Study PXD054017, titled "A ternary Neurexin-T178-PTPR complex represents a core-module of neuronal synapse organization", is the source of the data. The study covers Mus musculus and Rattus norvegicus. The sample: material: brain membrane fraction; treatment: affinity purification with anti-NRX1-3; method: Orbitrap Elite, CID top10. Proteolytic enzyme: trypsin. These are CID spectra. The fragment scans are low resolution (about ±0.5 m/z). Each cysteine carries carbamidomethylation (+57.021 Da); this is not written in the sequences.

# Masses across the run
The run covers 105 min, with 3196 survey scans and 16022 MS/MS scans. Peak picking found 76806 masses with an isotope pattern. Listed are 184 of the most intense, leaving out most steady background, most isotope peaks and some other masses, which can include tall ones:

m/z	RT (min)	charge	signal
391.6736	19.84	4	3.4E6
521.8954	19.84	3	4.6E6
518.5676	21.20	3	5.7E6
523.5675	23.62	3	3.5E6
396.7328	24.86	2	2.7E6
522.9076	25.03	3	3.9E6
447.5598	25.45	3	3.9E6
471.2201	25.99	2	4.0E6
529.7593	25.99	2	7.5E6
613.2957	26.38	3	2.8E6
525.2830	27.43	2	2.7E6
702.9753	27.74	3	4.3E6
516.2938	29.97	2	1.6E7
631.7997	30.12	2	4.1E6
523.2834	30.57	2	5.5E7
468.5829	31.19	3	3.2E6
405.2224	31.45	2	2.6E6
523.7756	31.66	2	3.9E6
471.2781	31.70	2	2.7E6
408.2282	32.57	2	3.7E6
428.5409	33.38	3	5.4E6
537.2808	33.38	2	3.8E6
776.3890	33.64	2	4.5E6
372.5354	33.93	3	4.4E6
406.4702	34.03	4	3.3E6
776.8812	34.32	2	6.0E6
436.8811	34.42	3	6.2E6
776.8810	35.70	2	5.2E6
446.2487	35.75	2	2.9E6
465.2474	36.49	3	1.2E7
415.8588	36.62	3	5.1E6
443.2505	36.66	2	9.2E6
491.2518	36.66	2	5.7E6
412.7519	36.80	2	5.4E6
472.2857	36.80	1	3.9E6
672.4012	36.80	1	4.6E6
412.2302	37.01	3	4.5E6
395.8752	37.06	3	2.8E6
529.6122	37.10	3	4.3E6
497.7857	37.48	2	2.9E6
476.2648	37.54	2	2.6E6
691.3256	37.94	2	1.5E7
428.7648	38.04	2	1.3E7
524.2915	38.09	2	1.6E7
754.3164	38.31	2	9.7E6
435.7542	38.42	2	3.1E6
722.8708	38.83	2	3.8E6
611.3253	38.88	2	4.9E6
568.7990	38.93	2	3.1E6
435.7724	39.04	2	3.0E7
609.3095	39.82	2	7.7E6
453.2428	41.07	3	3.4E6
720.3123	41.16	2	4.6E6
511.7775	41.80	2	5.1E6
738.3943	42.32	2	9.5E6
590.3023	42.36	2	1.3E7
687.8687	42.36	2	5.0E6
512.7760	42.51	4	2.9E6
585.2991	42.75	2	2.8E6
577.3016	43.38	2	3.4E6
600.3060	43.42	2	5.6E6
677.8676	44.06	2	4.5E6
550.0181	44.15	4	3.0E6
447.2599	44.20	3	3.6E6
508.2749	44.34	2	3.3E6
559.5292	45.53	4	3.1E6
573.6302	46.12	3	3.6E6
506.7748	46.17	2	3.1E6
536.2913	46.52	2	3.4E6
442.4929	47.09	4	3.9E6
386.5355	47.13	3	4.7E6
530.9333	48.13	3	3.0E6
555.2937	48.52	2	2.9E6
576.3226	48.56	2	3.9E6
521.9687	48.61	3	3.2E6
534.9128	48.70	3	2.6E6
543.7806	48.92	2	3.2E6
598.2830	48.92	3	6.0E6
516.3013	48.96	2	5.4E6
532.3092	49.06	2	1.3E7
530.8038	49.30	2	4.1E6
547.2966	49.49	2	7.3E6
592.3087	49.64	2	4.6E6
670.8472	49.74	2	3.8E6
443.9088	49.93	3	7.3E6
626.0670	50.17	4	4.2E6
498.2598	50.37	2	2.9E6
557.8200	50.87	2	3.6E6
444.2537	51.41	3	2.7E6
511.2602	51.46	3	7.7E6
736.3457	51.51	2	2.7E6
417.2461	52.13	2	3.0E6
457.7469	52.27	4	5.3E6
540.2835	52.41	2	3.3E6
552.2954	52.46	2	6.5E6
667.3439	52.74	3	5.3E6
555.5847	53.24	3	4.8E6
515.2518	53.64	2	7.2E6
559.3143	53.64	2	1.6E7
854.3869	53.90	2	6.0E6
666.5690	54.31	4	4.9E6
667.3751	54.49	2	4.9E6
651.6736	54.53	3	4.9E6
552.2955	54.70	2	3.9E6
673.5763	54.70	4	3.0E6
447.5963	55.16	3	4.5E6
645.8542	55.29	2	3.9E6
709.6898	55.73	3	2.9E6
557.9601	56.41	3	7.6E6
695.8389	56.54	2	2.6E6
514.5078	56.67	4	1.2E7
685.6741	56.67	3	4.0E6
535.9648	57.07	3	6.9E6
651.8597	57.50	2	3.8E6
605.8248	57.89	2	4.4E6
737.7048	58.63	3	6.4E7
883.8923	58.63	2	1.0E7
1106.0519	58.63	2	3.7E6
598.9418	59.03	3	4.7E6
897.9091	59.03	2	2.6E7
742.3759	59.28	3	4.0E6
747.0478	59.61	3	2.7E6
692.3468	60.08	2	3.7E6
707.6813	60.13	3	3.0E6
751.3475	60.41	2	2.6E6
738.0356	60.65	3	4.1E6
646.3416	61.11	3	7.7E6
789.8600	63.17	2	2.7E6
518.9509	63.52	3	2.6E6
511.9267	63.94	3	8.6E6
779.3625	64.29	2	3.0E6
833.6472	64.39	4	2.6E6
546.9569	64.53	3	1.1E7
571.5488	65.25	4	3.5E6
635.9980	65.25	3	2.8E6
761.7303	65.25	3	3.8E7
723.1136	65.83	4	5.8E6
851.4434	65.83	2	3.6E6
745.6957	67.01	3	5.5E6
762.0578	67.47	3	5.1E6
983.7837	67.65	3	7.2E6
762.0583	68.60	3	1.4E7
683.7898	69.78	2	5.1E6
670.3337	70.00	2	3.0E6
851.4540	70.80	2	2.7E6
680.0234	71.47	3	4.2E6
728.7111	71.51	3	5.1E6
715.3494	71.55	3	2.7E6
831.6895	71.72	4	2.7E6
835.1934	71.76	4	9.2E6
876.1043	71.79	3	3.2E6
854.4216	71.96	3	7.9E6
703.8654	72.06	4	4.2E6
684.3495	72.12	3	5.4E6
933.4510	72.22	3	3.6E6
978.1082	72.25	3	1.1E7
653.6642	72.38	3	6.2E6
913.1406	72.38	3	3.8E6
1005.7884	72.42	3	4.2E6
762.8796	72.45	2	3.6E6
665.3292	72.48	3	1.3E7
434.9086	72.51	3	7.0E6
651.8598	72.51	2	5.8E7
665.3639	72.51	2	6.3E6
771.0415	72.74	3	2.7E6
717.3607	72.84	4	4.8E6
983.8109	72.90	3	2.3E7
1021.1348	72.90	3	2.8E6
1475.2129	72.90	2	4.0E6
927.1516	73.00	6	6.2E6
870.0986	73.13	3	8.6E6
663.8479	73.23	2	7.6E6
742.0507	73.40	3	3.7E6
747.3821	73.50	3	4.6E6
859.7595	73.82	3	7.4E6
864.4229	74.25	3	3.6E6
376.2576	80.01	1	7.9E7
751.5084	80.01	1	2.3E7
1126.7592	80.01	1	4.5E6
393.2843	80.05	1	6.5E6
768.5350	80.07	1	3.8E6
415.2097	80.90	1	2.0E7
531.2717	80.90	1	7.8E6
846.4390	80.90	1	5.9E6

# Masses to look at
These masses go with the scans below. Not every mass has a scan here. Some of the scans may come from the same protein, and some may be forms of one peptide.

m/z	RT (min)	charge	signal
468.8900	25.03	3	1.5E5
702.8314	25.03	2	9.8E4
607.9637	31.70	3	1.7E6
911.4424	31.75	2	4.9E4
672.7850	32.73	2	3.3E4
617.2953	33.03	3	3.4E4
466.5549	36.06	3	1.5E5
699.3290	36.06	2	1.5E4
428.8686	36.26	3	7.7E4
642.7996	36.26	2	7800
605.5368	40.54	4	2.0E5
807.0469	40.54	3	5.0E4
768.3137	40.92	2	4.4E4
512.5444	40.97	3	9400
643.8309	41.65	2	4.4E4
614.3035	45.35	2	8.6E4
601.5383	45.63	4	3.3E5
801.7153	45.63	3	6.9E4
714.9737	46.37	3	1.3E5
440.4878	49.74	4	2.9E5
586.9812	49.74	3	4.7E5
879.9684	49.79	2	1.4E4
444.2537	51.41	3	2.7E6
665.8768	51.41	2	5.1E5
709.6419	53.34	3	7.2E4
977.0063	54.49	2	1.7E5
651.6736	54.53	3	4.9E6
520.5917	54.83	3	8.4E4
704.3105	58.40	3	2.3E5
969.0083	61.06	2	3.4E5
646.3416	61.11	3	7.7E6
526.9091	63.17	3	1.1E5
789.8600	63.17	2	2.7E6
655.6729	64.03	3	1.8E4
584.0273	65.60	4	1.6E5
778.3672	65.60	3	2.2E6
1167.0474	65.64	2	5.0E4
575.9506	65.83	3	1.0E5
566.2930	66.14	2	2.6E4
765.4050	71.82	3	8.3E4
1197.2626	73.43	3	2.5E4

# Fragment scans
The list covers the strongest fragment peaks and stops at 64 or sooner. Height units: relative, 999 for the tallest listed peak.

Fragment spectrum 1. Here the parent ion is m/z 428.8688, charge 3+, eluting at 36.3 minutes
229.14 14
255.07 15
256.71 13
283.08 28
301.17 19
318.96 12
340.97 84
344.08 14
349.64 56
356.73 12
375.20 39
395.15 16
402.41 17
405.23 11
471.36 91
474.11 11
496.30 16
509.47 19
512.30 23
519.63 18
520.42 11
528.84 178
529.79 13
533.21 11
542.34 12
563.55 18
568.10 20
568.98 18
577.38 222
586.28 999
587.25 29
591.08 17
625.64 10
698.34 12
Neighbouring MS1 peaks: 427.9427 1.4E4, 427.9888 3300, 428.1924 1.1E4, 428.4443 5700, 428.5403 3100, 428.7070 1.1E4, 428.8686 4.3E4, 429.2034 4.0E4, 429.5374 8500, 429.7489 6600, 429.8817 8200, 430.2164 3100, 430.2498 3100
Possible sequences: {"LN(+0.98)DNEWHTVR": "confident"}
What each peak is: 375.20 is y3; 512.30 is y4; 349.64 is y5^2+; 471.36 is y7^2+; 528.84 is y8^2+; 586.28 is y9^2+; 587.25 is b5; 340.97 is y5-H2O^2+; 577.38 is y9-H2O^2+

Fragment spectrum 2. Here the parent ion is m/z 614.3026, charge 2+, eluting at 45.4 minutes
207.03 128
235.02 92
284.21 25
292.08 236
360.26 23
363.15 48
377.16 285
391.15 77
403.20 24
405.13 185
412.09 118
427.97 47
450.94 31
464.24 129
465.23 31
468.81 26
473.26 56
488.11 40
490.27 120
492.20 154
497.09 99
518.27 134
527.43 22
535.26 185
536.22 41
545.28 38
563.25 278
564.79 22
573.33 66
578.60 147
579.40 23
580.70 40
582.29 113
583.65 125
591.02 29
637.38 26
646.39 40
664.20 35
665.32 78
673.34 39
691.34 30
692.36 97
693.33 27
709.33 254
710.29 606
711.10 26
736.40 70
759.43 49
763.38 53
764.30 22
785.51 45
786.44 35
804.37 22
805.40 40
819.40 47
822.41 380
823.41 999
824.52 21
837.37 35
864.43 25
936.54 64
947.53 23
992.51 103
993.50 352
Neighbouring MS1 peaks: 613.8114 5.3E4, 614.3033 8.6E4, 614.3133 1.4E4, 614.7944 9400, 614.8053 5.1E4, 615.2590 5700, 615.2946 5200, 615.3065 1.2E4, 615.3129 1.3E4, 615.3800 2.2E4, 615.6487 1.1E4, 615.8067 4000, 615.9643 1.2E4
Possible sequences: {"AYGILM(+15.99)ATTS(+27.99)R": "possible", "AYGILM(+15.99)ATT(+27.99)SR": "unlikely"}
What each peak is for the first candidate: 391.15 is y3; 492.20 is y4; 563.25 is y5; 710.29 is y6; 823.41 is y7; 412.09 is y7^2+; 936.54 is y8; 468.81 is y8^2+; 993.50 is y9; 497.09 is y9^2+; 235.02 is b2; 292.08 is b3; 405.13 is b4; 518.27 is b5; 665.32 is b6; 736.40 is b7; 837.37 is b8; 545.28 is y5-H2O; 692.36 is y6-H2O; 805.40 is y7-H2O; 819.40 is b8-H2O; 207.03 is a2; 377.16 is a4; 490.27 is a5; 711.10 is y6 isotope; 824.52 is y7 isotope

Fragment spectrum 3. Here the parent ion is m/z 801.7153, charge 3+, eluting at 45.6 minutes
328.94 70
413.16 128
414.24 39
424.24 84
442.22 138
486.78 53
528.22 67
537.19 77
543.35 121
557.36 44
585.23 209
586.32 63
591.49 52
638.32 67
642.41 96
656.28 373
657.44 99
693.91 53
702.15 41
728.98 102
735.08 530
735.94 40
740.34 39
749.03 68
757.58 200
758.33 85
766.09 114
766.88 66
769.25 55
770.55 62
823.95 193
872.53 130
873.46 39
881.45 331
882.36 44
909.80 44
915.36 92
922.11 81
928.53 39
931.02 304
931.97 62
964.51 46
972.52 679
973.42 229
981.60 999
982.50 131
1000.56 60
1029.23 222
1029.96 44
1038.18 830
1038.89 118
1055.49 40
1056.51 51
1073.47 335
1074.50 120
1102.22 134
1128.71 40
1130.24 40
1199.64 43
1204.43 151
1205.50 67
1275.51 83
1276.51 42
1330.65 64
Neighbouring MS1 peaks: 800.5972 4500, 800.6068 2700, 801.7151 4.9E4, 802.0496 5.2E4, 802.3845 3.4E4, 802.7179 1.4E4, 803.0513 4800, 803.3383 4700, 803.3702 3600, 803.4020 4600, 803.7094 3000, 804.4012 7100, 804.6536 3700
Possible sequences: {"SLKLTVDDQQAMTGQMAGDHTR": "confident"}
What each peak is: 413.16 is y3; 528.22 is y4; 585.23 is y5; 656.28 is y6; 915.36 is y8; 972.52 is y9; 486.78 is y9^2+; 1073.47 is y10; 537.19 is y10^2+; 1204.43 is y11; 1275.51 is y12; 766.09 is y14^2+; 823.95 is y15^2+; 881.45 is y16^2+; 931.02 is y17^2+; 981.60 is y18^2+; 1038.18 is y19^2+; 1102.22 is y20^2+; 735.08 is y20^3+; 442.22 is b4; 543.35 is b5; 642.41 is b6; 872.53 is b8; 1000.56 is b9; 1128.71 is b10; 1199.64 is b11; 1330.65 is b12; 769.25 is y7-H2O; 922.11 is y17-H2O^2+; 1029.23 is y19-H2O^2+; 424.24 is b4-H2O; 740.34 is b7-NH3; 757.58 is b7 or y14-H2O^2+; 414.24 is y3 isotope; 586.32 is y5 isotope; 657.44 is y6 isotope; 873.46 is b8 isotope; 973.42 is y9 isotope; 1074.50 is y10 isotope; 1205.50 is y11 isotope; 1276.51 is y12 isotope

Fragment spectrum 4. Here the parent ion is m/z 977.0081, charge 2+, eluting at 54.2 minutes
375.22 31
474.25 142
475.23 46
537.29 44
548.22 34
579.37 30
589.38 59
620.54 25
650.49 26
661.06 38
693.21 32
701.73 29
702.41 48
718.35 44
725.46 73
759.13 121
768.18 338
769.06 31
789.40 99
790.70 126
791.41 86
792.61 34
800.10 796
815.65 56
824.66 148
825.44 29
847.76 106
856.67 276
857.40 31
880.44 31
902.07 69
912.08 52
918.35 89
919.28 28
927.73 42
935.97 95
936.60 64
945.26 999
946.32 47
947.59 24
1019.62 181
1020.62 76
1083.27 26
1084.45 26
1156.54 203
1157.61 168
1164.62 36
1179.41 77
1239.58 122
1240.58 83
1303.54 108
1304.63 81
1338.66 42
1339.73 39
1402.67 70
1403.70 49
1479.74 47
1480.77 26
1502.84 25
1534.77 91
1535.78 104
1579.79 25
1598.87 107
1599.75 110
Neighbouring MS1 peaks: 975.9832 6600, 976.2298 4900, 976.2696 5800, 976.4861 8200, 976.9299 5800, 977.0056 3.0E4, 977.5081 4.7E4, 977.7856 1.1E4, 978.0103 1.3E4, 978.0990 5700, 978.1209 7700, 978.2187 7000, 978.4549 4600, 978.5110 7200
Possible sequences: {"IQLPVVM(+15.99)HTEAEDVSLR": "confident"}
What each peak is: 375.22 is y3; 474.25 is y4; 589.38 is y5; 718.35 is y6; 789.40 is y7; 918.35 is y8; 1019.62 is y9; 1156.54 is y10; 1303.54 is y11; 1402.67 is y12; 701.73 is y12^2+; 1598.87 is y14; 800.10 is y14^2+; 856.67 is y15^2+; 650.49 is b6; 1164.62 is b10; 1479.74 is b13; 475.23 is y4 isotope; 919.28 is y8 isotope; 1020.62 is y9 isotope; 1157.61 is y10 isotope; 1304.63 is y11 isotope; 1403.70 is y12 isotope; 1480.77 is b13 isotope; 1599.75 is y14 isotope

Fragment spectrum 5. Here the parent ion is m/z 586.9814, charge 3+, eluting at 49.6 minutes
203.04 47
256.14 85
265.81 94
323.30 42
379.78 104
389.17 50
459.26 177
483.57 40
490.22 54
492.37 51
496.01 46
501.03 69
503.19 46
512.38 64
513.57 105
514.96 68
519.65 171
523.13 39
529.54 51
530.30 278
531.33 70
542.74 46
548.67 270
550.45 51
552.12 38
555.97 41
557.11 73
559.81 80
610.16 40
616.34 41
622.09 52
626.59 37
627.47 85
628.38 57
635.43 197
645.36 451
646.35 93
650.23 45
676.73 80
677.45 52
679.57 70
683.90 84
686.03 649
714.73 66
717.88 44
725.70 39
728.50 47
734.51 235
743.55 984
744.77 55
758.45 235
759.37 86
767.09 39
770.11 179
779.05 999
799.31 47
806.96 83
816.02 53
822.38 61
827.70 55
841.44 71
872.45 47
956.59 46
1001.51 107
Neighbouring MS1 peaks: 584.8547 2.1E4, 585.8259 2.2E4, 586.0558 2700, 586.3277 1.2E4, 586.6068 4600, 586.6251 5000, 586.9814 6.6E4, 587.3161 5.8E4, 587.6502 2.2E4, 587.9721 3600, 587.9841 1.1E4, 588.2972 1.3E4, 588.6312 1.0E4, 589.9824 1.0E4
Possible sequences: {"DSADTLRLELDAGRVK": "confident"}
What each peak is: 459.26 is y4; 530.30 is y5; 265.81 is y5^2+; 645.36 is y6; 758.45 is y7; 379.78 is y7^2+; 635.43 is y11^2+; 686.03 is y12^2+; 743.55 is y13^2+; 779.05 is y14^2+; 519.65 is y14^3+; 203.04 is b2; 389.17 is b4; 490.22 is b5; 872.45 is b8; 1001.51 is b9; 806.96 is b15^2+; 734.51 is y13-H2O^2+; 770.11 is y14-H2O^2+; 256.14 is b3-H2O; 548.67 is y15^3+ or b10-H2O^2+; 531.33 is y5 isotope; 646.35 is y6 isotope

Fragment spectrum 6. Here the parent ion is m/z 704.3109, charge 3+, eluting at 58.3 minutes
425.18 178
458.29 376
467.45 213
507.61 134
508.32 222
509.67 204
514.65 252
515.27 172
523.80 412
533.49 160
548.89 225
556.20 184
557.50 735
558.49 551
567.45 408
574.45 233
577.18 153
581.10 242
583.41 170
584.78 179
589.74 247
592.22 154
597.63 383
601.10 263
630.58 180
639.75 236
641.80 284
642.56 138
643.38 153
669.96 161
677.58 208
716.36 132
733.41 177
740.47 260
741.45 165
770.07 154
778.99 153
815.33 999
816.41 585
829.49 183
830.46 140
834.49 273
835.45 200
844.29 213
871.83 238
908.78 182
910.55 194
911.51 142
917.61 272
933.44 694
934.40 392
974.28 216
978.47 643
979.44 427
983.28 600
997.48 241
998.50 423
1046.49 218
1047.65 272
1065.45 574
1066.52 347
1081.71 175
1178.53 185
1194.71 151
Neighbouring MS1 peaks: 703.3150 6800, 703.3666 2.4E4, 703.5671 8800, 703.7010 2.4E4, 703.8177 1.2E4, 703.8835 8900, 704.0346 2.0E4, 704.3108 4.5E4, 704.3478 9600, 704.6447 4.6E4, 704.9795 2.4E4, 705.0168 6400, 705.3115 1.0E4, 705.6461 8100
Possible sequences: {"SCEREATVLSYDGSMFMK": "confident"}
What each peak is: 425.18 is y3; 556.20 is y4; 643.38 is y5; 815.33 is y7; 978.47 is y8; 1065.45 is y9; 533.49 is y9^2+; 1178.53 is y10; 589.74 is y10^2+; 733.41 is b6; 933.44 is b8; 467.45 is b8^2+; 1046.49 is b9; 523.80 is b9^2+; 567.45 is b10^2+; 917.61 is b16^2+; 983.28 is b17^2+; 716.36 is y13-H2O^2+ or b6-NH3; 816.41 is y7 isotope; 934.40 is b8 isotope; 979.44 is y8 isotope; 1066.52 is y9 isotope

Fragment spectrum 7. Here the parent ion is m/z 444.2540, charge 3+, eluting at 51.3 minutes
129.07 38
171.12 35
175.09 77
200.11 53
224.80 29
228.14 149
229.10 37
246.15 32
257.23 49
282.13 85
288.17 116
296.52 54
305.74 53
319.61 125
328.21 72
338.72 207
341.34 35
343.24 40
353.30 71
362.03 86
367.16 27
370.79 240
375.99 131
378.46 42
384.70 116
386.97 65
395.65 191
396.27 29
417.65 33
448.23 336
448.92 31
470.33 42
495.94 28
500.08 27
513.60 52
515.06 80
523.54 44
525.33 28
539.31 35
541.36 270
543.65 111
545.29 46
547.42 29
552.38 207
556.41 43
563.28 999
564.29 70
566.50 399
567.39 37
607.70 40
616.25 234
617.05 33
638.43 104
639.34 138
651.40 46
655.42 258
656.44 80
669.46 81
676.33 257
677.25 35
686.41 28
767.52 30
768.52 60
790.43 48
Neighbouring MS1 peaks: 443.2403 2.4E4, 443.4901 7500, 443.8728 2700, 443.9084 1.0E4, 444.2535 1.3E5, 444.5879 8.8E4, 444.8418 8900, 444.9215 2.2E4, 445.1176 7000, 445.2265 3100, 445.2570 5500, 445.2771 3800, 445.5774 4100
Possible sequences: {"VKLTVNLDCIR": "confident"}
What each peak is: 175.09 is y1; 288.17 is y2; 448.23 is y3; 563.28 is y4; 282.13 is y4^2+; 676.33 is y5; 338.72 is y5^2+; 790.43 is y6; 395.65 is y6^2+; 495.94 is y8^2+; 552.38 is y9^2+; 616.25 is y10^2+; 228.14 is b2; 341.34 is b3; 541.36 is b5; 655.42 is b6; 328.21 is b6^2+; 768.52 is b7; 384.70 is b7^2+; 564.29 is y4 isotope; 656.44 is b6 isotope; 677.25 is y5 isotope

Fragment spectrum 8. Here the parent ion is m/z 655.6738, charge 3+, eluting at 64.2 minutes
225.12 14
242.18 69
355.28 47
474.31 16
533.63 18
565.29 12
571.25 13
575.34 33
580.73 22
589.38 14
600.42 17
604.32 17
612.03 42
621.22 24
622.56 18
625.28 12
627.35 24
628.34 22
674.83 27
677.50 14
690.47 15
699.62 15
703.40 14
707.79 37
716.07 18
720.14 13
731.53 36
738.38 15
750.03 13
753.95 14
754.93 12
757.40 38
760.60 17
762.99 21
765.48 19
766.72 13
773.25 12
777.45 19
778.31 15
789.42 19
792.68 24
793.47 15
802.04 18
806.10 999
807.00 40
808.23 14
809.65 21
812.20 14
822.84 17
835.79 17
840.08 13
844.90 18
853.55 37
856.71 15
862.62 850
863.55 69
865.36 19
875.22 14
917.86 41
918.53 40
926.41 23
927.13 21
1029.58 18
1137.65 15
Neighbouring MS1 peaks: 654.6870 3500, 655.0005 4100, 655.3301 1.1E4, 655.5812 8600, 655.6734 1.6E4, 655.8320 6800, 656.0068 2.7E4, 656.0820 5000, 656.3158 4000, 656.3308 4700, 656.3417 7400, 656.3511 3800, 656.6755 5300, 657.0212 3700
Relative to scan 4, this peptide measures about 12.00 Da heavier. Shifted by that mass, divided by the ion's charge: scan 4's y12^2+ to 707.79, y14^2+ to 806.10, y15^2+ to 862.62.
Possible sequences: {"IQLPVVMHT(+27.99)EAEDVSLR": "likely"}
What each peak is: 707.79 is y12^2+; 757.40 is y13^2+; 806.10 is y14^2+; 862.62 is y15^2+; 575.34 is y15^3+; 926.41 is y16^2+; 242.18 is b2; 355.28 is b3; 853.55 is y15-H2O^2+

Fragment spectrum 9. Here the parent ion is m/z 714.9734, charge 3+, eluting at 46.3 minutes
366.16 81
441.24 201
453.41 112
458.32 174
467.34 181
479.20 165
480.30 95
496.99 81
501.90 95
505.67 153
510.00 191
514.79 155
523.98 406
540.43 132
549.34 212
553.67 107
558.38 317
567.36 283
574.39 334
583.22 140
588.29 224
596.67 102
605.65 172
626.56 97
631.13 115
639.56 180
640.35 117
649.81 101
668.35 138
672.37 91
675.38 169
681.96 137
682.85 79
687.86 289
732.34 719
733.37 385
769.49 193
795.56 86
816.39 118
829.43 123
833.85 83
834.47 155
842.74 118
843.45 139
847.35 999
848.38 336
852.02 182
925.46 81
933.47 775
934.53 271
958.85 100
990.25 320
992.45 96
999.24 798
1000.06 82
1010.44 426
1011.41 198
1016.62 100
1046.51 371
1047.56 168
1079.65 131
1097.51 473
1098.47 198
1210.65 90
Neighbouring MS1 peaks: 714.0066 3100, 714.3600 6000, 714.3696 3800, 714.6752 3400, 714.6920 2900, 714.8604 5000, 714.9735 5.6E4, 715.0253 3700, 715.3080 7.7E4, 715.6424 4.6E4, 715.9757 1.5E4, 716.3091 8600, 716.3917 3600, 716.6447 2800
Relative to scan 6, the neutral mass is about 31.99 Da heavier. Shared peaks include that scan's b8, b8^2+, b9, b9^2+ and b10^2+. Moved by the same mass, divided by the ion's charge: scan 6's b17^2+ to 999.24, y4 to 588.29, y5 to 675.38, y7 to 847.35, y8 to 1010.44.
Possible sequences: {"SCEREATVLSYDGSM(+15.99)FM(+15.99)K": "confident"}
What each peak is: 441.24 is y3; 588.29 is y4; 675.38 is y5; 732.34 is y6; 847.35 is y7; 1010.44 is y8; 1097.51 is y9; 549.34 is y9^2+; 1210.65 is y10; 834.47 is b7; 933.47 is b8; 467.34 is b8^2+; 1046.51 is b9; 523.98 is b9^2+; 567.36 is b10^2+; 852.02 is b15^2+; 925.46 is b16^2+; 999.24 is b17^2+; 992.45 is y8-H2O; 816.39 is b7-H2O; 514.79 is b9-H2O^2+; 558.38 is b10-H2O^2+; 769.49 is b14-H2O^2+; 848.38 is y7 isotope; 934.53 is b8 isotope; 1011.41 is y8 isotope; 1047.56 is b9 isotope; 1098.47 is y9 isotope

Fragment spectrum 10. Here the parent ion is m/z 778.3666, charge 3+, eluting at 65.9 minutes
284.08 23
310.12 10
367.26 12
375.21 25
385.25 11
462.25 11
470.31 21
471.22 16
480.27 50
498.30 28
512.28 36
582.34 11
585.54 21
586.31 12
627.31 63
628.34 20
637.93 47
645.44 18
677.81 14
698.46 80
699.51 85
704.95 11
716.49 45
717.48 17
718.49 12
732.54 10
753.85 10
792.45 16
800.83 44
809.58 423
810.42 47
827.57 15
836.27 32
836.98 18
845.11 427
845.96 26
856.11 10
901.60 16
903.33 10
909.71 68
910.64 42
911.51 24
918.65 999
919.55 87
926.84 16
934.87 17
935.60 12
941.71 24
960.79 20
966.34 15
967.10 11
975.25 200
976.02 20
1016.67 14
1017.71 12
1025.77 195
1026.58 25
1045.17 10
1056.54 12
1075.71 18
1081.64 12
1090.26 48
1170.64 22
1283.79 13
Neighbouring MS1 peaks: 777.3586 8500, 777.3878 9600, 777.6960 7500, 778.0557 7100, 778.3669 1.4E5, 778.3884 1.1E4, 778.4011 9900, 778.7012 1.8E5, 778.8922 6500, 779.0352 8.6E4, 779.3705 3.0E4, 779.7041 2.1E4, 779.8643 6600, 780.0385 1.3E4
Possible sequences: {"GPETLFAGYNLNDNEWHTVR": "confident"}
What each peak is: 375.21 is y3; 512.28 is y4; 698.46 is y5; 941.71 is y7; 1170.64 is y9; 699.51 is y11^2+; 809.58 is y13^2+; 845.11 is y14^2+; 918.65 is y15^2+; 975.25 is y16^2+; 1025.77 is y17^2+; 1090.26 is y18^2+; 284.08 is b3; 498.30 is b5; 716.49 is b7; 909.71 is y15-H2O^2+; 480.27 is b5-H2O; 627.31 is b6-H2O; 470.31 is a5; 628.34 is b6-H2O isotope; 717.48 is b7 isotope

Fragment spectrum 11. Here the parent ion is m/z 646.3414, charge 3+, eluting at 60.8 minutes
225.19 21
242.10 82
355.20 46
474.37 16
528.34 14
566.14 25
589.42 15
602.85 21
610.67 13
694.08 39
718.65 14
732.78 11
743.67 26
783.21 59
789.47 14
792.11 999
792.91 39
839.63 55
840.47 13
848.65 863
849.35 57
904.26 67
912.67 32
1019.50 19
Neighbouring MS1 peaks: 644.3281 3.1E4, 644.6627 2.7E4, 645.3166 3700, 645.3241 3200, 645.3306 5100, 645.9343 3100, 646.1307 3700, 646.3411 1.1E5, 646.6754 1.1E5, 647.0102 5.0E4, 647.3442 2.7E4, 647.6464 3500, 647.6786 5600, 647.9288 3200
Compared with scan 4, this peptide measures about 16.00 Da lighter. Shared peaks include that scan's y4 and y7. Moved by the same mass, divided by the ion's charge: scan 4's y12^2+ to 694.08, y14^2+ to 792.11, y15^2+ to 848.65.
Possible sequences: {"IQLPVVMHTEAEDVSLR": "confident"}
What each peak is: 474.37 is y4; 789.47 is y7; 694.08 is y12^2+; 743.67 is y13^2+; 792.11 is y14^2+; 848.65 is y15^2+; 912.67 is y16^2+; 242.10 is b2; 355.20 is b3; 839.63 is y15-H2O^2+; 225.19 is b2-NH3

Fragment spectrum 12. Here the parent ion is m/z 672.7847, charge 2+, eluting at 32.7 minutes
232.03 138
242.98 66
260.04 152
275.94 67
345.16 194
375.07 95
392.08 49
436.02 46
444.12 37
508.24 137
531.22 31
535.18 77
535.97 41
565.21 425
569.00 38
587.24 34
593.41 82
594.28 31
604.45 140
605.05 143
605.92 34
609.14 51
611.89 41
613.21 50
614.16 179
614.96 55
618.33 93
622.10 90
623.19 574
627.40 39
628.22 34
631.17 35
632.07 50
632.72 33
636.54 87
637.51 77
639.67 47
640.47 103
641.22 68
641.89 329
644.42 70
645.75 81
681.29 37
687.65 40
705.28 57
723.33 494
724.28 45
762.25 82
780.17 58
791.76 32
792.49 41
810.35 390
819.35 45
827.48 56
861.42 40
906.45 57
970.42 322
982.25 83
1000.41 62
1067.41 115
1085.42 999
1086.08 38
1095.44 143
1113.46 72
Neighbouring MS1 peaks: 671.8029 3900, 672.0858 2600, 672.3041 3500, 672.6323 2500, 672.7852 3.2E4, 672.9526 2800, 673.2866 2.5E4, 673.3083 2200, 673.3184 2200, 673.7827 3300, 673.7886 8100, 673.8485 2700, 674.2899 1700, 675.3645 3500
Possible sequences: {"VCDCSGTGYLGR": "confident"}
What each peak is: 345.16 is y3; 508.24 is y4; 565.21 is y5; 723.33 is y7; 810.35 is y8; 970.42 is y9; 1085.42 is y10; 623.19 is y11^2+; 260.04 is b2; 375.07 is b3; 535.18 is b4; 622.10 is b5; 780.17 is b7; 1000.41 is b9; 1113.46 is b10; 705.28 is y7-H2O; 1067.41 is y10-H2O; 614.16 is y11-H2O^2+; 762.25 is b7-H2O; 819.35 is b8-H2O; 982.25 is b9-H2O; 1095.44 is b10-H2O; 232.03 is y2 or a2; 724.28 is y7 isotope

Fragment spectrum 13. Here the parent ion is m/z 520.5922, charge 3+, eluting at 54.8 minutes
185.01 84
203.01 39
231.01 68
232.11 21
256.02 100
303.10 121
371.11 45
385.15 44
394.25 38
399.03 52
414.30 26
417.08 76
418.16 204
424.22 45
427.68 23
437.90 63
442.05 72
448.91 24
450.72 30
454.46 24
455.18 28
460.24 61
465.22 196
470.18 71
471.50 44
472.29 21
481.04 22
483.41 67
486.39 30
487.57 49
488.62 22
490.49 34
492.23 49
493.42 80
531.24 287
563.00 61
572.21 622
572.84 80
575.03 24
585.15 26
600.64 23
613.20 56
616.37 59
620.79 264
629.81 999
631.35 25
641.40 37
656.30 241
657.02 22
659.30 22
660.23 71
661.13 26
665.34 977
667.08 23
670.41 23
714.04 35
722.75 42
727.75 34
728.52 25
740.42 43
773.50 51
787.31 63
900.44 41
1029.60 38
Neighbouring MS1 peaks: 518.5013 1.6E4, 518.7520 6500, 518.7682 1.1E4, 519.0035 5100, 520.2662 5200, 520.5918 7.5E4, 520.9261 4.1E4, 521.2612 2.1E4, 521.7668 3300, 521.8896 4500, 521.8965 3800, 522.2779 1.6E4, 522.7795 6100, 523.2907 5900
Possible sequences: {"DS(+27.99)ADTLRLELDAGR": "likely", "(+27.99)-DSADTLRLELDAGR": "unlikely"}
What each peak is for the first candidate: 303.10 is y3; 418.16 is y4; 531.24 is y5; 660.23 is y6; 773.50 is y7; 465.22 is y8^2+; 629.81 is y11^2+; 665.34 is y12^2+; 231.01 is b2; 417.08 is b4; 631.35 is b6; 787.31 is b7; 394.25 is b7^2+; 900.44 is b8; 450.72 is b8^2+; 399.03 is b4-H2O; 613.20 is b6-H2O; 203.01 is a2; 572.21 is y10^2+ or b10^2+; 661.13 is y6 isotope

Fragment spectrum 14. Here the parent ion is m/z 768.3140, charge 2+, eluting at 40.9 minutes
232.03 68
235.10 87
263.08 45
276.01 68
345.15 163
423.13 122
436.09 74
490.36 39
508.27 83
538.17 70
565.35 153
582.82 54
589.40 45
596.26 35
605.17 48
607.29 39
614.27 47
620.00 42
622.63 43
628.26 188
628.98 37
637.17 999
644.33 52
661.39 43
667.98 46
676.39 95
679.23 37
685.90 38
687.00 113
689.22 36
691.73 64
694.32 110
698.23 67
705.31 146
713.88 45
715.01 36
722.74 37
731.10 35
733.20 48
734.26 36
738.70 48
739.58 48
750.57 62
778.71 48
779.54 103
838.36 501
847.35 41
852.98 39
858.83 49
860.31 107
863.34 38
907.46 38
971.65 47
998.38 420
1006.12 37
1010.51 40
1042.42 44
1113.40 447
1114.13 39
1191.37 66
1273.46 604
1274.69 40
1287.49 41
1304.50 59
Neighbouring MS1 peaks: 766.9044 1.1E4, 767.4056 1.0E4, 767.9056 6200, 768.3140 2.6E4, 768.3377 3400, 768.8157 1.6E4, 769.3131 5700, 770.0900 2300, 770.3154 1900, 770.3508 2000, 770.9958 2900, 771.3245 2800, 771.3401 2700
Compared with scan 12, this peptide measures about 191.06 Da heavier. Recurring here: that scan's y3, y4 and y5. Moved by the same mass: scan 12's b9 to 1191.37 (b10 here), b10 to 1304.50 (b11 here).
Possible sequences: {"YVCDCSGT(+27.99)GYLGR": "probable"}
What each peak is: 232.03 is y2; 345.15 is y3; 508.27 is y4; 565.35 is y5; 694.32 is y6; 838.36 is y8; 998.38 is y9; 1113.40 is y10; 1273.46 is y11; 637.17 is y11^2+; 687.00 is y12^2+; 263.08 is b2; 423.13 is b3; 538.17 is b4; 698.23 is b5; 1191.37 is b10; 1304.50 is b11; 676.39 is y6-H2O; 628.26 is y11-H2O^2+; 235.10 is a2

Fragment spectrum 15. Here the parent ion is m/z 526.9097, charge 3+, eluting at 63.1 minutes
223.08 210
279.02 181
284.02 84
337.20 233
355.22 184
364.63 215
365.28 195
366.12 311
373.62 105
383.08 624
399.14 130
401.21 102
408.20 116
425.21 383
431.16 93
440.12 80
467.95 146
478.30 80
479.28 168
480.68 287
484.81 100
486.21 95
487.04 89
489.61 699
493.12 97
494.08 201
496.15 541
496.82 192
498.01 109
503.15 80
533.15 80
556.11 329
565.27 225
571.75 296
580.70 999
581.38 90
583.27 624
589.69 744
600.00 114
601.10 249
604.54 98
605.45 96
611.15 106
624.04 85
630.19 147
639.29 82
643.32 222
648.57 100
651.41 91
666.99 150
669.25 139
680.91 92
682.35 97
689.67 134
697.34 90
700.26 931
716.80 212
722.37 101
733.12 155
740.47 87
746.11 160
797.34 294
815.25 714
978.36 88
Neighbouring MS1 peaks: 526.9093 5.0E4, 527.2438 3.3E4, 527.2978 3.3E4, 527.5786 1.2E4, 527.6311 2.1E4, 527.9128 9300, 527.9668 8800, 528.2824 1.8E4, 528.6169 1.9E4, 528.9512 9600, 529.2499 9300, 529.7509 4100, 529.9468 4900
Compared with scan 6, the neutral mass is about 532.20 Da lighter. Shared peaks include that scan's y3, y4, y5, y7, y8, y9^2+ and y10^2+. Moved by the same mass, divided by the ion's charge: that scan's b8 to 401.21 (b4 here), b16^2+ to 651.41 (b12^2+ here).
Possible sequences: {"EATVLSYDGSMFMK": "confident"}
What each peak is: 425.21 is y3; 556.11 is y4; 643.32 is y5; 700.26 is y6; 815.25 is y7; 978.36 is y8; 489.61 is y8^2+; 533.15 is y9^2+; 589.69 is y10^2+; 639.29 is y11^2+; 689.67 is y12^2+; 401.21 is b4; 601.10 is b6; 440.12 is b8^2+; 651.41 is b12^2+; 284.02 is b3-H2O; 496.15 is b5-H2O; 583.27 is b6-H2O; 503.15 is b10-H2O^2+; 383.08 is b7^2+ or b4-H2O; 408.20 is y7^2+ or y3-NH3

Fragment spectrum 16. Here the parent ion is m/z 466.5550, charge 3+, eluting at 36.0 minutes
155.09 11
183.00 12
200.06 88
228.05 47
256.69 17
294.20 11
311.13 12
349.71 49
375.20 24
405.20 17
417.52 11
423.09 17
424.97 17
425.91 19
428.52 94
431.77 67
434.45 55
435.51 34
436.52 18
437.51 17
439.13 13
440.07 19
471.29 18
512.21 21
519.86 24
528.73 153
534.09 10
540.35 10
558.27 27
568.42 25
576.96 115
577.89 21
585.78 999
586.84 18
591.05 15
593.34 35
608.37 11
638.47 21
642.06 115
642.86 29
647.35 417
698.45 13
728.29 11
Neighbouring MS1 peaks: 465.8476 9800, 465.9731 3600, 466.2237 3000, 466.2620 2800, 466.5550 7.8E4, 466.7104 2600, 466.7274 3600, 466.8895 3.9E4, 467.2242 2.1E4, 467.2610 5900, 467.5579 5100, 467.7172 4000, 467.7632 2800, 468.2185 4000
Relative to scan 1, this peptide measures about 113.06 Da heavier. The peaks in common include scan 1's y3, y5^2+, y8^2+ and y9^2+.
Possible sequences: {"NLNDNEWHTVR": "confident"}
What each peak is: 375.20 is y3; 349.71 is y5^2+; 528.73 is y8^2+; 585.78 is y9^2+; 642.06 is y10^2+; 428.52 is y10^3+; 228.05 is b2; 519.86 is y8-H2O^2+; 576.96 is y9-H2O^2+; 200.06 is a2

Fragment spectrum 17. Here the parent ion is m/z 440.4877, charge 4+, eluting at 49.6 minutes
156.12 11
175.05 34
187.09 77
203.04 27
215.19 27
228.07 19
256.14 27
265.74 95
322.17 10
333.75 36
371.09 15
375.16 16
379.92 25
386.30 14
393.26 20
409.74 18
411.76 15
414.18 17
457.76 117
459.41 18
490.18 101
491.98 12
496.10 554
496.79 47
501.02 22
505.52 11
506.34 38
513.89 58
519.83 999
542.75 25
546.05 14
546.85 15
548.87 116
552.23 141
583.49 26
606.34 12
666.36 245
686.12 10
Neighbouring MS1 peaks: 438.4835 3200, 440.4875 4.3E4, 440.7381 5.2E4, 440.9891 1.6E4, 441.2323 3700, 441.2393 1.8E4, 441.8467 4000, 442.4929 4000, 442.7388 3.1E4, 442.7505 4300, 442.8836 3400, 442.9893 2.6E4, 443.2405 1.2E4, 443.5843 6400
The same neutral mass as scan 5, in a different charge state and at about the same time. Shared peaks include scan 5's b2, b5, y5^2+, y7^2+ and y14^3+.
Possible sequences: {"DSADTLRLELDAGRVK": "confident"}
What each peak is: 265.74 is y5^2+; 379.92 is y7^2+; 501.02 is y9^2+; 457.76 is y12^3+; 496.10 is y13^3+; 519.83 is y14^3+; 203.04 is b2; 490.18 is b5; 256.14 is b3-H2O; 175.05 is a2; 548.87 is y15^3+ or b10-H2O^2+

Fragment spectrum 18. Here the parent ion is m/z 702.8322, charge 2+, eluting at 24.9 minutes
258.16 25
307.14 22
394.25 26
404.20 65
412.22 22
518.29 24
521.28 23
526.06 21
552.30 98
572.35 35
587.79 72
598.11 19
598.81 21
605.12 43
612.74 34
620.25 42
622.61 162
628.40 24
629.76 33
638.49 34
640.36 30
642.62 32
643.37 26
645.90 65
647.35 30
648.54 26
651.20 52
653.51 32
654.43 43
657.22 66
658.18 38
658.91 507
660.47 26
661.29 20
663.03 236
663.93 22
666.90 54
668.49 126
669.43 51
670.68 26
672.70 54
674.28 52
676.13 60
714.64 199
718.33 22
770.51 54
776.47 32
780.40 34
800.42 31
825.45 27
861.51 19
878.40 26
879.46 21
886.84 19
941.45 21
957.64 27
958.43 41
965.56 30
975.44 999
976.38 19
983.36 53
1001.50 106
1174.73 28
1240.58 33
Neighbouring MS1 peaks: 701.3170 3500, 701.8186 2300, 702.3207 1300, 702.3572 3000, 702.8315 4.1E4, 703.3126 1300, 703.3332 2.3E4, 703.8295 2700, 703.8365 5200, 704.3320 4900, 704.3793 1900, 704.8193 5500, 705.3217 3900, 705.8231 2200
Possible sequences: {"ETAKPCLSNPCK": "confident"}
What each peak is: 307.14 is y2; 404.20 is y3; 518.29 is y4; 605.12 is y5; 718.33 is y6; 878.40 is y7; 975.44 is y8; 552.30 is y9^2+; 800.42 is b7; 1001.50 is b9; 958.43 is y8-NH3; 412.22 is b4-H2O; 1240.58 is b11-H2O; 976.38 is y8 isotope

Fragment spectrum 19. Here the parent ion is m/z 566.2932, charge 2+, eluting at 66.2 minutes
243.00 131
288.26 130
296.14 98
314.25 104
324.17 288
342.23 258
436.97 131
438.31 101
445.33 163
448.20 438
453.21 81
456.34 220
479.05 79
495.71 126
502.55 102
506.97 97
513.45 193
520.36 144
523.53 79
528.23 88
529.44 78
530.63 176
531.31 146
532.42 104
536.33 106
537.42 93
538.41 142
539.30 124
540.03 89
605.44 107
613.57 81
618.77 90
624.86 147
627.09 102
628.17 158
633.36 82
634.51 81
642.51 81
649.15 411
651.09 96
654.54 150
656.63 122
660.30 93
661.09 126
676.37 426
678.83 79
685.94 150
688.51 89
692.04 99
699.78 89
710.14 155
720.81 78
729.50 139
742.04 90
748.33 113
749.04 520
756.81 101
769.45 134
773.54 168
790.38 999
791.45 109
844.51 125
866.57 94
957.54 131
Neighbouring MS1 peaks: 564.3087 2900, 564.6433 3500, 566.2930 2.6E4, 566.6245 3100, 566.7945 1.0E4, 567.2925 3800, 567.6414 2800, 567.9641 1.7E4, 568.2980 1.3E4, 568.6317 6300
Against scan 7, the neutral mass is about 199.17 Da lighter. Shared peaks include that scan's y2, y3, y5 and y6. Shifted by that mass: that scan's b5 to 342.23 (b3 here), b6 to 456.34 (b4 here).
Possible sequences: {"(+27.99)-LTVNLDCIR": "probable"}
What each peak is: 288.26 is y2; 448.20 is y3; 676.37 is y5; 790.38 is y6; 445.33 is y7^2+; 342.23 is b3; 456.34 is b4; 844.51 is b7; 957.54 is b8; 324.17 is b3-H2O; 438.31 is b4-H2O; 314.25 is a3; 791.45 is y6 isotope

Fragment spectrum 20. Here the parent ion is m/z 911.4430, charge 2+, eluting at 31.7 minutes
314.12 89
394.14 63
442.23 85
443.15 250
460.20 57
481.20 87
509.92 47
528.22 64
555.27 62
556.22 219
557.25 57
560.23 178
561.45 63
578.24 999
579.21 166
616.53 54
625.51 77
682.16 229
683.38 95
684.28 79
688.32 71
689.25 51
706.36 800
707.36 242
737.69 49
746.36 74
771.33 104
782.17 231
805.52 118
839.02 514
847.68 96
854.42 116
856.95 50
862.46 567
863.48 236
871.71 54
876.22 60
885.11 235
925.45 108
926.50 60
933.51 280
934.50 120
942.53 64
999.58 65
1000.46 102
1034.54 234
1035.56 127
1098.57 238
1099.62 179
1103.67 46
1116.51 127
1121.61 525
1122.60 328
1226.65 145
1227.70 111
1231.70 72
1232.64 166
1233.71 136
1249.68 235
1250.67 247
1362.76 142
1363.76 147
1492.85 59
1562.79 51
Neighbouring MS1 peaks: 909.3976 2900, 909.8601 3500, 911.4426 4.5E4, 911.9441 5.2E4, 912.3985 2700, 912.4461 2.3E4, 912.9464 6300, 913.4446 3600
Possible sequences: {"QMAEIQSTAGVKPSCSK": "confident"}
What each peak is: 394.14 is y3; 481.20 is y4; 578.24 is y5; 706.36 is y6; 805.52 is y7; 862.46 is y8; 933.51 is y9; 1034.54 is y10; 1121.61 is y11; 1249.68 is y12; 625.51 is y12^2+; 1362.76 is y13; 682.16 is y13^2+; 746.36 is y14^2+; 1562.79 is y15; 782.17 is y15^2+; 847.68 is y16^2+; 460.20 is b4; 1116.51 is b11; 560.23 is y5-H2O; 688.32 is y6-H2O; 1103.67 is y11-H2O; 1231.70 is y12-H2O; 1232.64 is y12-NH3; 314.12 is b3-NH3; 442.23 is b4-H2O; 443.15 is b4-NH3; 555.27 is b5-H2O; 556.22 is b5-NH3; 771.33 is b7-NH3; 942.53 is b9-H2O; 999.58 is b10-H2O; 1000.46 is b10-NH3; 1098.57 is b11-H2O; 1226.65 is b12-H2O; 557.25 is b5-NH3 isotope; 579.21 is y5 isotope; 707.36 is y6 isotope; 863.48 is y8 isotope; 934.50 is y9 isotope; 1035.56 is y10 isotope; 1099.62 is b11-H2O isotope; 1122.60 is y11 isotope; 1227.70 is b12-H2O isotope; 1233.71 is y12-NH3 isotope; 1363.76 is y13 isotope

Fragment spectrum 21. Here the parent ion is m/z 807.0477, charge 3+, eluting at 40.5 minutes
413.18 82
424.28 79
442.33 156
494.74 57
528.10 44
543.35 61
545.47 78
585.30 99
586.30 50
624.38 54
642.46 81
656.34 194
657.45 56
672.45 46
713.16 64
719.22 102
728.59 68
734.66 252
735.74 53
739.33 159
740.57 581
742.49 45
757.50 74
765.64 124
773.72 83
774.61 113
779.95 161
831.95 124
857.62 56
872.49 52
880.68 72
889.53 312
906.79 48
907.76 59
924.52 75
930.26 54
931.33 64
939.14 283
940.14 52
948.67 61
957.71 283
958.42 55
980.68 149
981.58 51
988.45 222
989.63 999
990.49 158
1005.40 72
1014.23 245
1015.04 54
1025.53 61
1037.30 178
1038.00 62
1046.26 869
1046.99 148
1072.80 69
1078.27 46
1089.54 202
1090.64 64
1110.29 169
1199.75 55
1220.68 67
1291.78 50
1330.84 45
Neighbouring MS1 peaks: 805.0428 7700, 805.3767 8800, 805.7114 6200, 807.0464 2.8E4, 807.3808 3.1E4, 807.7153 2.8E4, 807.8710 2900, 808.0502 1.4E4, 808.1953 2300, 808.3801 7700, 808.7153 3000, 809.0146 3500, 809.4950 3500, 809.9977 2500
Against scan 3, this peptide measures about 16.00 Da heavier. Recurring here: scan 3's b4, b5, b6, b8, b11, y3, y5 and y6. Shifted by that mass, divided by the ion's charge: that scan's y8 to 931.33, y9 to 988.45, y9^2+ to 494.74, y10 to 1089.54, y11 to 1220.68.
Possible sequences: {"SLKLTVDDQQAMTGQM(+15.99)AGDHTR": "confident"}
What each peak is: 413.18 is y3; 585.30 is y5; 656.34 is y6; 931.33 is y8; 988.45 is y9; 494.74 is y9^2+; 1089.54 is y10; 1220.68 is y11; 774.61 is y14^2+; 831.95 is y15^2+; 889.53 is y16^2+; 939.14 is y17^2+; 989.63 is y18^2+; 1046.26 is y19^2+; 1110.29 is y20^2+; 740.57 is y20^3+; 442.33 is b4; 543.35 is b5; 642.46 is b6; 757.50 is b7; 872.49 is b8; 1199.75 is b11; 980.68 is y18-H2O^2+; 424.28 is b4-H2O; 624.38 is b6-H2O; 586.30 is y5 isotope; 657.45 is y6 isotope; 1090.64 is y10 isotope

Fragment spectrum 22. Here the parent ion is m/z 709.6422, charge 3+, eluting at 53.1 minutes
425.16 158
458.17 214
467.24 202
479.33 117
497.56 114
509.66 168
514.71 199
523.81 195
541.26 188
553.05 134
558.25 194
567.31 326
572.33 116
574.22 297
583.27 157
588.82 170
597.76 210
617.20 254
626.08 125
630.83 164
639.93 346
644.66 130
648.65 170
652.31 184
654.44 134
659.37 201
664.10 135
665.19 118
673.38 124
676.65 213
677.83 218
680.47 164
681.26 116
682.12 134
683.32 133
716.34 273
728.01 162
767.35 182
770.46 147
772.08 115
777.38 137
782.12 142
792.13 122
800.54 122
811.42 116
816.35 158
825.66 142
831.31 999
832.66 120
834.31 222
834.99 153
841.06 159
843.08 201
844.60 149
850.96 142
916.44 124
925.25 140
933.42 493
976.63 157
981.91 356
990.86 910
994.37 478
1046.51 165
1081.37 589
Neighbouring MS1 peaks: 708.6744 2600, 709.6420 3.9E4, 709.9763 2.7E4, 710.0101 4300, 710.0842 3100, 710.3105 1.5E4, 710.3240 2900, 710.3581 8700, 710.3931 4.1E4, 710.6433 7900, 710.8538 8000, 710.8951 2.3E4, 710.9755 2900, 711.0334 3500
Against scan 9, the neutral mass is about 15.99 Da lighter. Recurring here: scan 9's b7, b8, b8^2+, b9, b9^2+ and b10^2+. Shifted by that mass, divided by the ion's charge: that scan's b17^2+ to 990.86, y3 to 425.16, y4 to 572.33, y5 to 659.37, y6 to 716.34.
Possible sequences: {"SCEREATVLSYDGSM(+15.99)FMK": "probable", "SCEREATVLSYDGSMFM(+15.99)K": "unlikely"}
What each peak is for the first candidate: 425.16 is y3; 572.33 is y4; 659.37 is y5; 716.34 is y6; 831.31 is y7; 994.37 is y8; 1081.37 is y9; 541.26 is y9^2+; 597.76 is y10^2+; 834.31 is b7; 933.42 is b8; 467.24 is b8^2+; 1046.51 is b9; 523.81 is b9^2+; 567.31 is b10^2+; 990.86 is b17^2+; 816.35 is b7-H2O; 639.93 is b11-H2O^2+; 981.91 is b17-H2O^2+

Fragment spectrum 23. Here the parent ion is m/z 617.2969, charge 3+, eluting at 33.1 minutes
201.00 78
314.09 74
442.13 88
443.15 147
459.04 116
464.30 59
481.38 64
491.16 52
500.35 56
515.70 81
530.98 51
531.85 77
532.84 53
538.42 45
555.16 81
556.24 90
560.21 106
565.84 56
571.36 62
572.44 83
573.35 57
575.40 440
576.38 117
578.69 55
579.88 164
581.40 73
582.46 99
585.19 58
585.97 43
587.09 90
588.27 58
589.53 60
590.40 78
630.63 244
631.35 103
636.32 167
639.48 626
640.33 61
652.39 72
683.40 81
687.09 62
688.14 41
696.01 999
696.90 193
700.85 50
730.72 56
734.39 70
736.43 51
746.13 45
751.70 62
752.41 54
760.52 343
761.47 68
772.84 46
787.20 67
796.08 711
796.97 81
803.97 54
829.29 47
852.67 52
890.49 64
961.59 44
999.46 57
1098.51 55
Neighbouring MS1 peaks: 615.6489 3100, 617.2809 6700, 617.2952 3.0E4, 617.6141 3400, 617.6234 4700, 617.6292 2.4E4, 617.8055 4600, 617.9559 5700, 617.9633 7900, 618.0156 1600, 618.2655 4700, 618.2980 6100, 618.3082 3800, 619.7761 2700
Possible sequences: {"QMAEIQSTAGVKPSCSR": "possible", "QMAEIQSTAGVKPS(+27.99)CSK": "unlikely", "QMAEIQSTAGVKPSCS(+27.99)K": "unlikely"}
What each peak is for the first candidate: 734.39 is y6; 890.49 is y8; 961.59 is y9; 531.85 is y10^2+; 575.40 is y11^2+; 639.48 is y12^2+; 696.01 is y13^2+; 760.52 is y14^2+; 796.08 is y15^2+; 491.16 is y4-H2O; 314.09 is b3-NH3; 442.13 is b4-H2O; 443.15 is b4-NH3; 555.16 is b5-H2O; 556.24 is b5-NH3; 683.40 is b6-H2O; 999.46 is b10-H2O; 1098.51 is b11-H2O; 630.63 is y12-H2O^2+ or y12-NH3^2+

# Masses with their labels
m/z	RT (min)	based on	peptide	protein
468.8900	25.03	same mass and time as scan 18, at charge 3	ETAKPCLSNPCK	Nrxn1
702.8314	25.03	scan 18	ETAKPCLSNPCK	Nrxn1
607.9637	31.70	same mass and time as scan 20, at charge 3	QMAEIQSTAGVKPSCSK	Nrxn1
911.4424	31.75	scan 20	QMAEIQSTAGVKPSCSK	Nrxn1
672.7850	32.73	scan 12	VCDCSGTGYLGR	Nrxn1
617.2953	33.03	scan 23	QMAEIQSTAGVKPSCSR (only a guess)	Nrxn1, if the peptide is right
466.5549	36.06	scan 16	NLNDNEWHTVR	Nrxn1
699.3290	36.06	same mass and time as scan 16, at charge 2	NLNDNEWHTVR	Nrxn1
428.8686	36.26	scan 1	LN(+0.98)DNEWHTVR	Nrxn1 (or a close relative)
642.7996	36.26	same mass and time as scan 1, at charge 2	LN(+0.98)DNEWHTVR	Nrxn1 (or a close relative)
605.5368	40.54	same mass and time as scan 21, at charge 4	SLKLTVDDQQAMTGQM(+15.99)AGDHTR	Nrxn1
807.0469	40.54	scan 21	SLKLTVDDQQAMTGQM(+15.99)AGDHTR	Nrxn1
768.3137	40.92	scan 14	YVCDCSGT(+27.99)GYLGR	Nrxn1
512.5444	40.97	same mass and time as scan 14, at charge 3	YVCDCSGT(+27.99)GYLGR	Nrxn1
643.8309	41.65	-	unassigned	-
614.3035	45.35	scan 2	AYGILM(+15.99)ATTS(+27.99)R (site uncertain)	Nrxn1
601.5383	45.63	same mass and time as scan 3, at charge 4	SLKLTVDDQQAMTGQMAGDHTR	Nrxn1
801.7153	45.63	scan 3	SLKLTVDDQQAMTGQMAGDHTR	Nrxn1
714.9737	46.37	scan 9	SCEREATVLSYDGSM(+15.99)FM(+15.99)K	Nrxn1
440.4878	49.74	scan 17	DSADTLRLELDAGRVK	Nrxn1
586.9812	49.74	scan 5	DSADTLRLELDAGRVK	Nrxn1
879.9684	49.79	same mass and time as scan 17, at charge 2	DSADTLRLELDAGRVK	Nrxn1
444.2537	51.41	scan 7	VKLTVNLDCIR	Nrxn1
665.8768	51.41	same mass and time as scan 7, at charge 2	VKLTVNLDCIR	Nrxn1
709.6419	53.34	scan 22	SCEREATVLSYDGSM(+15.99)FMK (site uncertain)	Nrxn1
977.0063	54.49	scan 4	IQLPVVM(+15.99)HTEAEDVSLR	Nrxn1
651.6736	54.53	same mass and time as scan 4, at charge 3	IQLPVVM(+15.99)HTEAEDVSLR	Nrxn1
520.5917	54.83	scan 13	DS(+27.99)ADTLRLELDAGR (site uncertain)	Nrxn1
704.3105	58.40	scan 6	SCEREATVLSYDGSMFMK	Nrxn1
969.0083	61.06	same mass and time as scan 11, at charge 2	IQLPVVMHTEAEDVSLR	Nrxn1
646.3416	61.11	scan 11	IQLPVVMHTEAEDVSLR	Nrxn1
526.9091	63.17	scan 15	EATVLSYDGSMFMK	Nrxn1
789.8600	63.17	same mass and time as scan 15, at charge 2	EATVLSYDGSMFMK	Nrxn1
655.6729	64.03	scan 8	IQLPVVMHT(+27.99)EAEDVSLR (uncertain)	Nrxn1, if the peptide is right
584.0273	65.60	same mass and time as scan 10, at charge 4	GPETLFAGYNLNDNEWHTVR	Nrxn1
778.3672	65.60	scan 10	GPETLFAGYNLNDNEWHTVR	Nrxn1
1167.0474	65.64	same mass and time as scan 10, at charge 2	GPETLFAGYNLNDNEWHTVR	Nrxn1
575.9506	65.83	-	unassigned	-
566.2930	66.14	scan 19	(+27.99)-LTVNLDCIR	Nrxn1 (or a close relative)
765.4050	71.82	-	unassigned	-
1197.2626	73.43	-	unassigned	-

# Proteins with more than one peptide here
- Scans 1, 2, 3, 4, 5, 6, 7, 9, 10, 11, 12, 13, 14, 15, 16, 17, 18, 19, 20, 21 and 22: 16 peptides of Neurexin-1 (Nrxn1, Q9CS84). These scans cover residues 665-693, 705-752, 758-793, 801-820 and 827-848 of its 1514 residues. 2 of the peptides could also come from a close relative. Scan 8 may belong here too.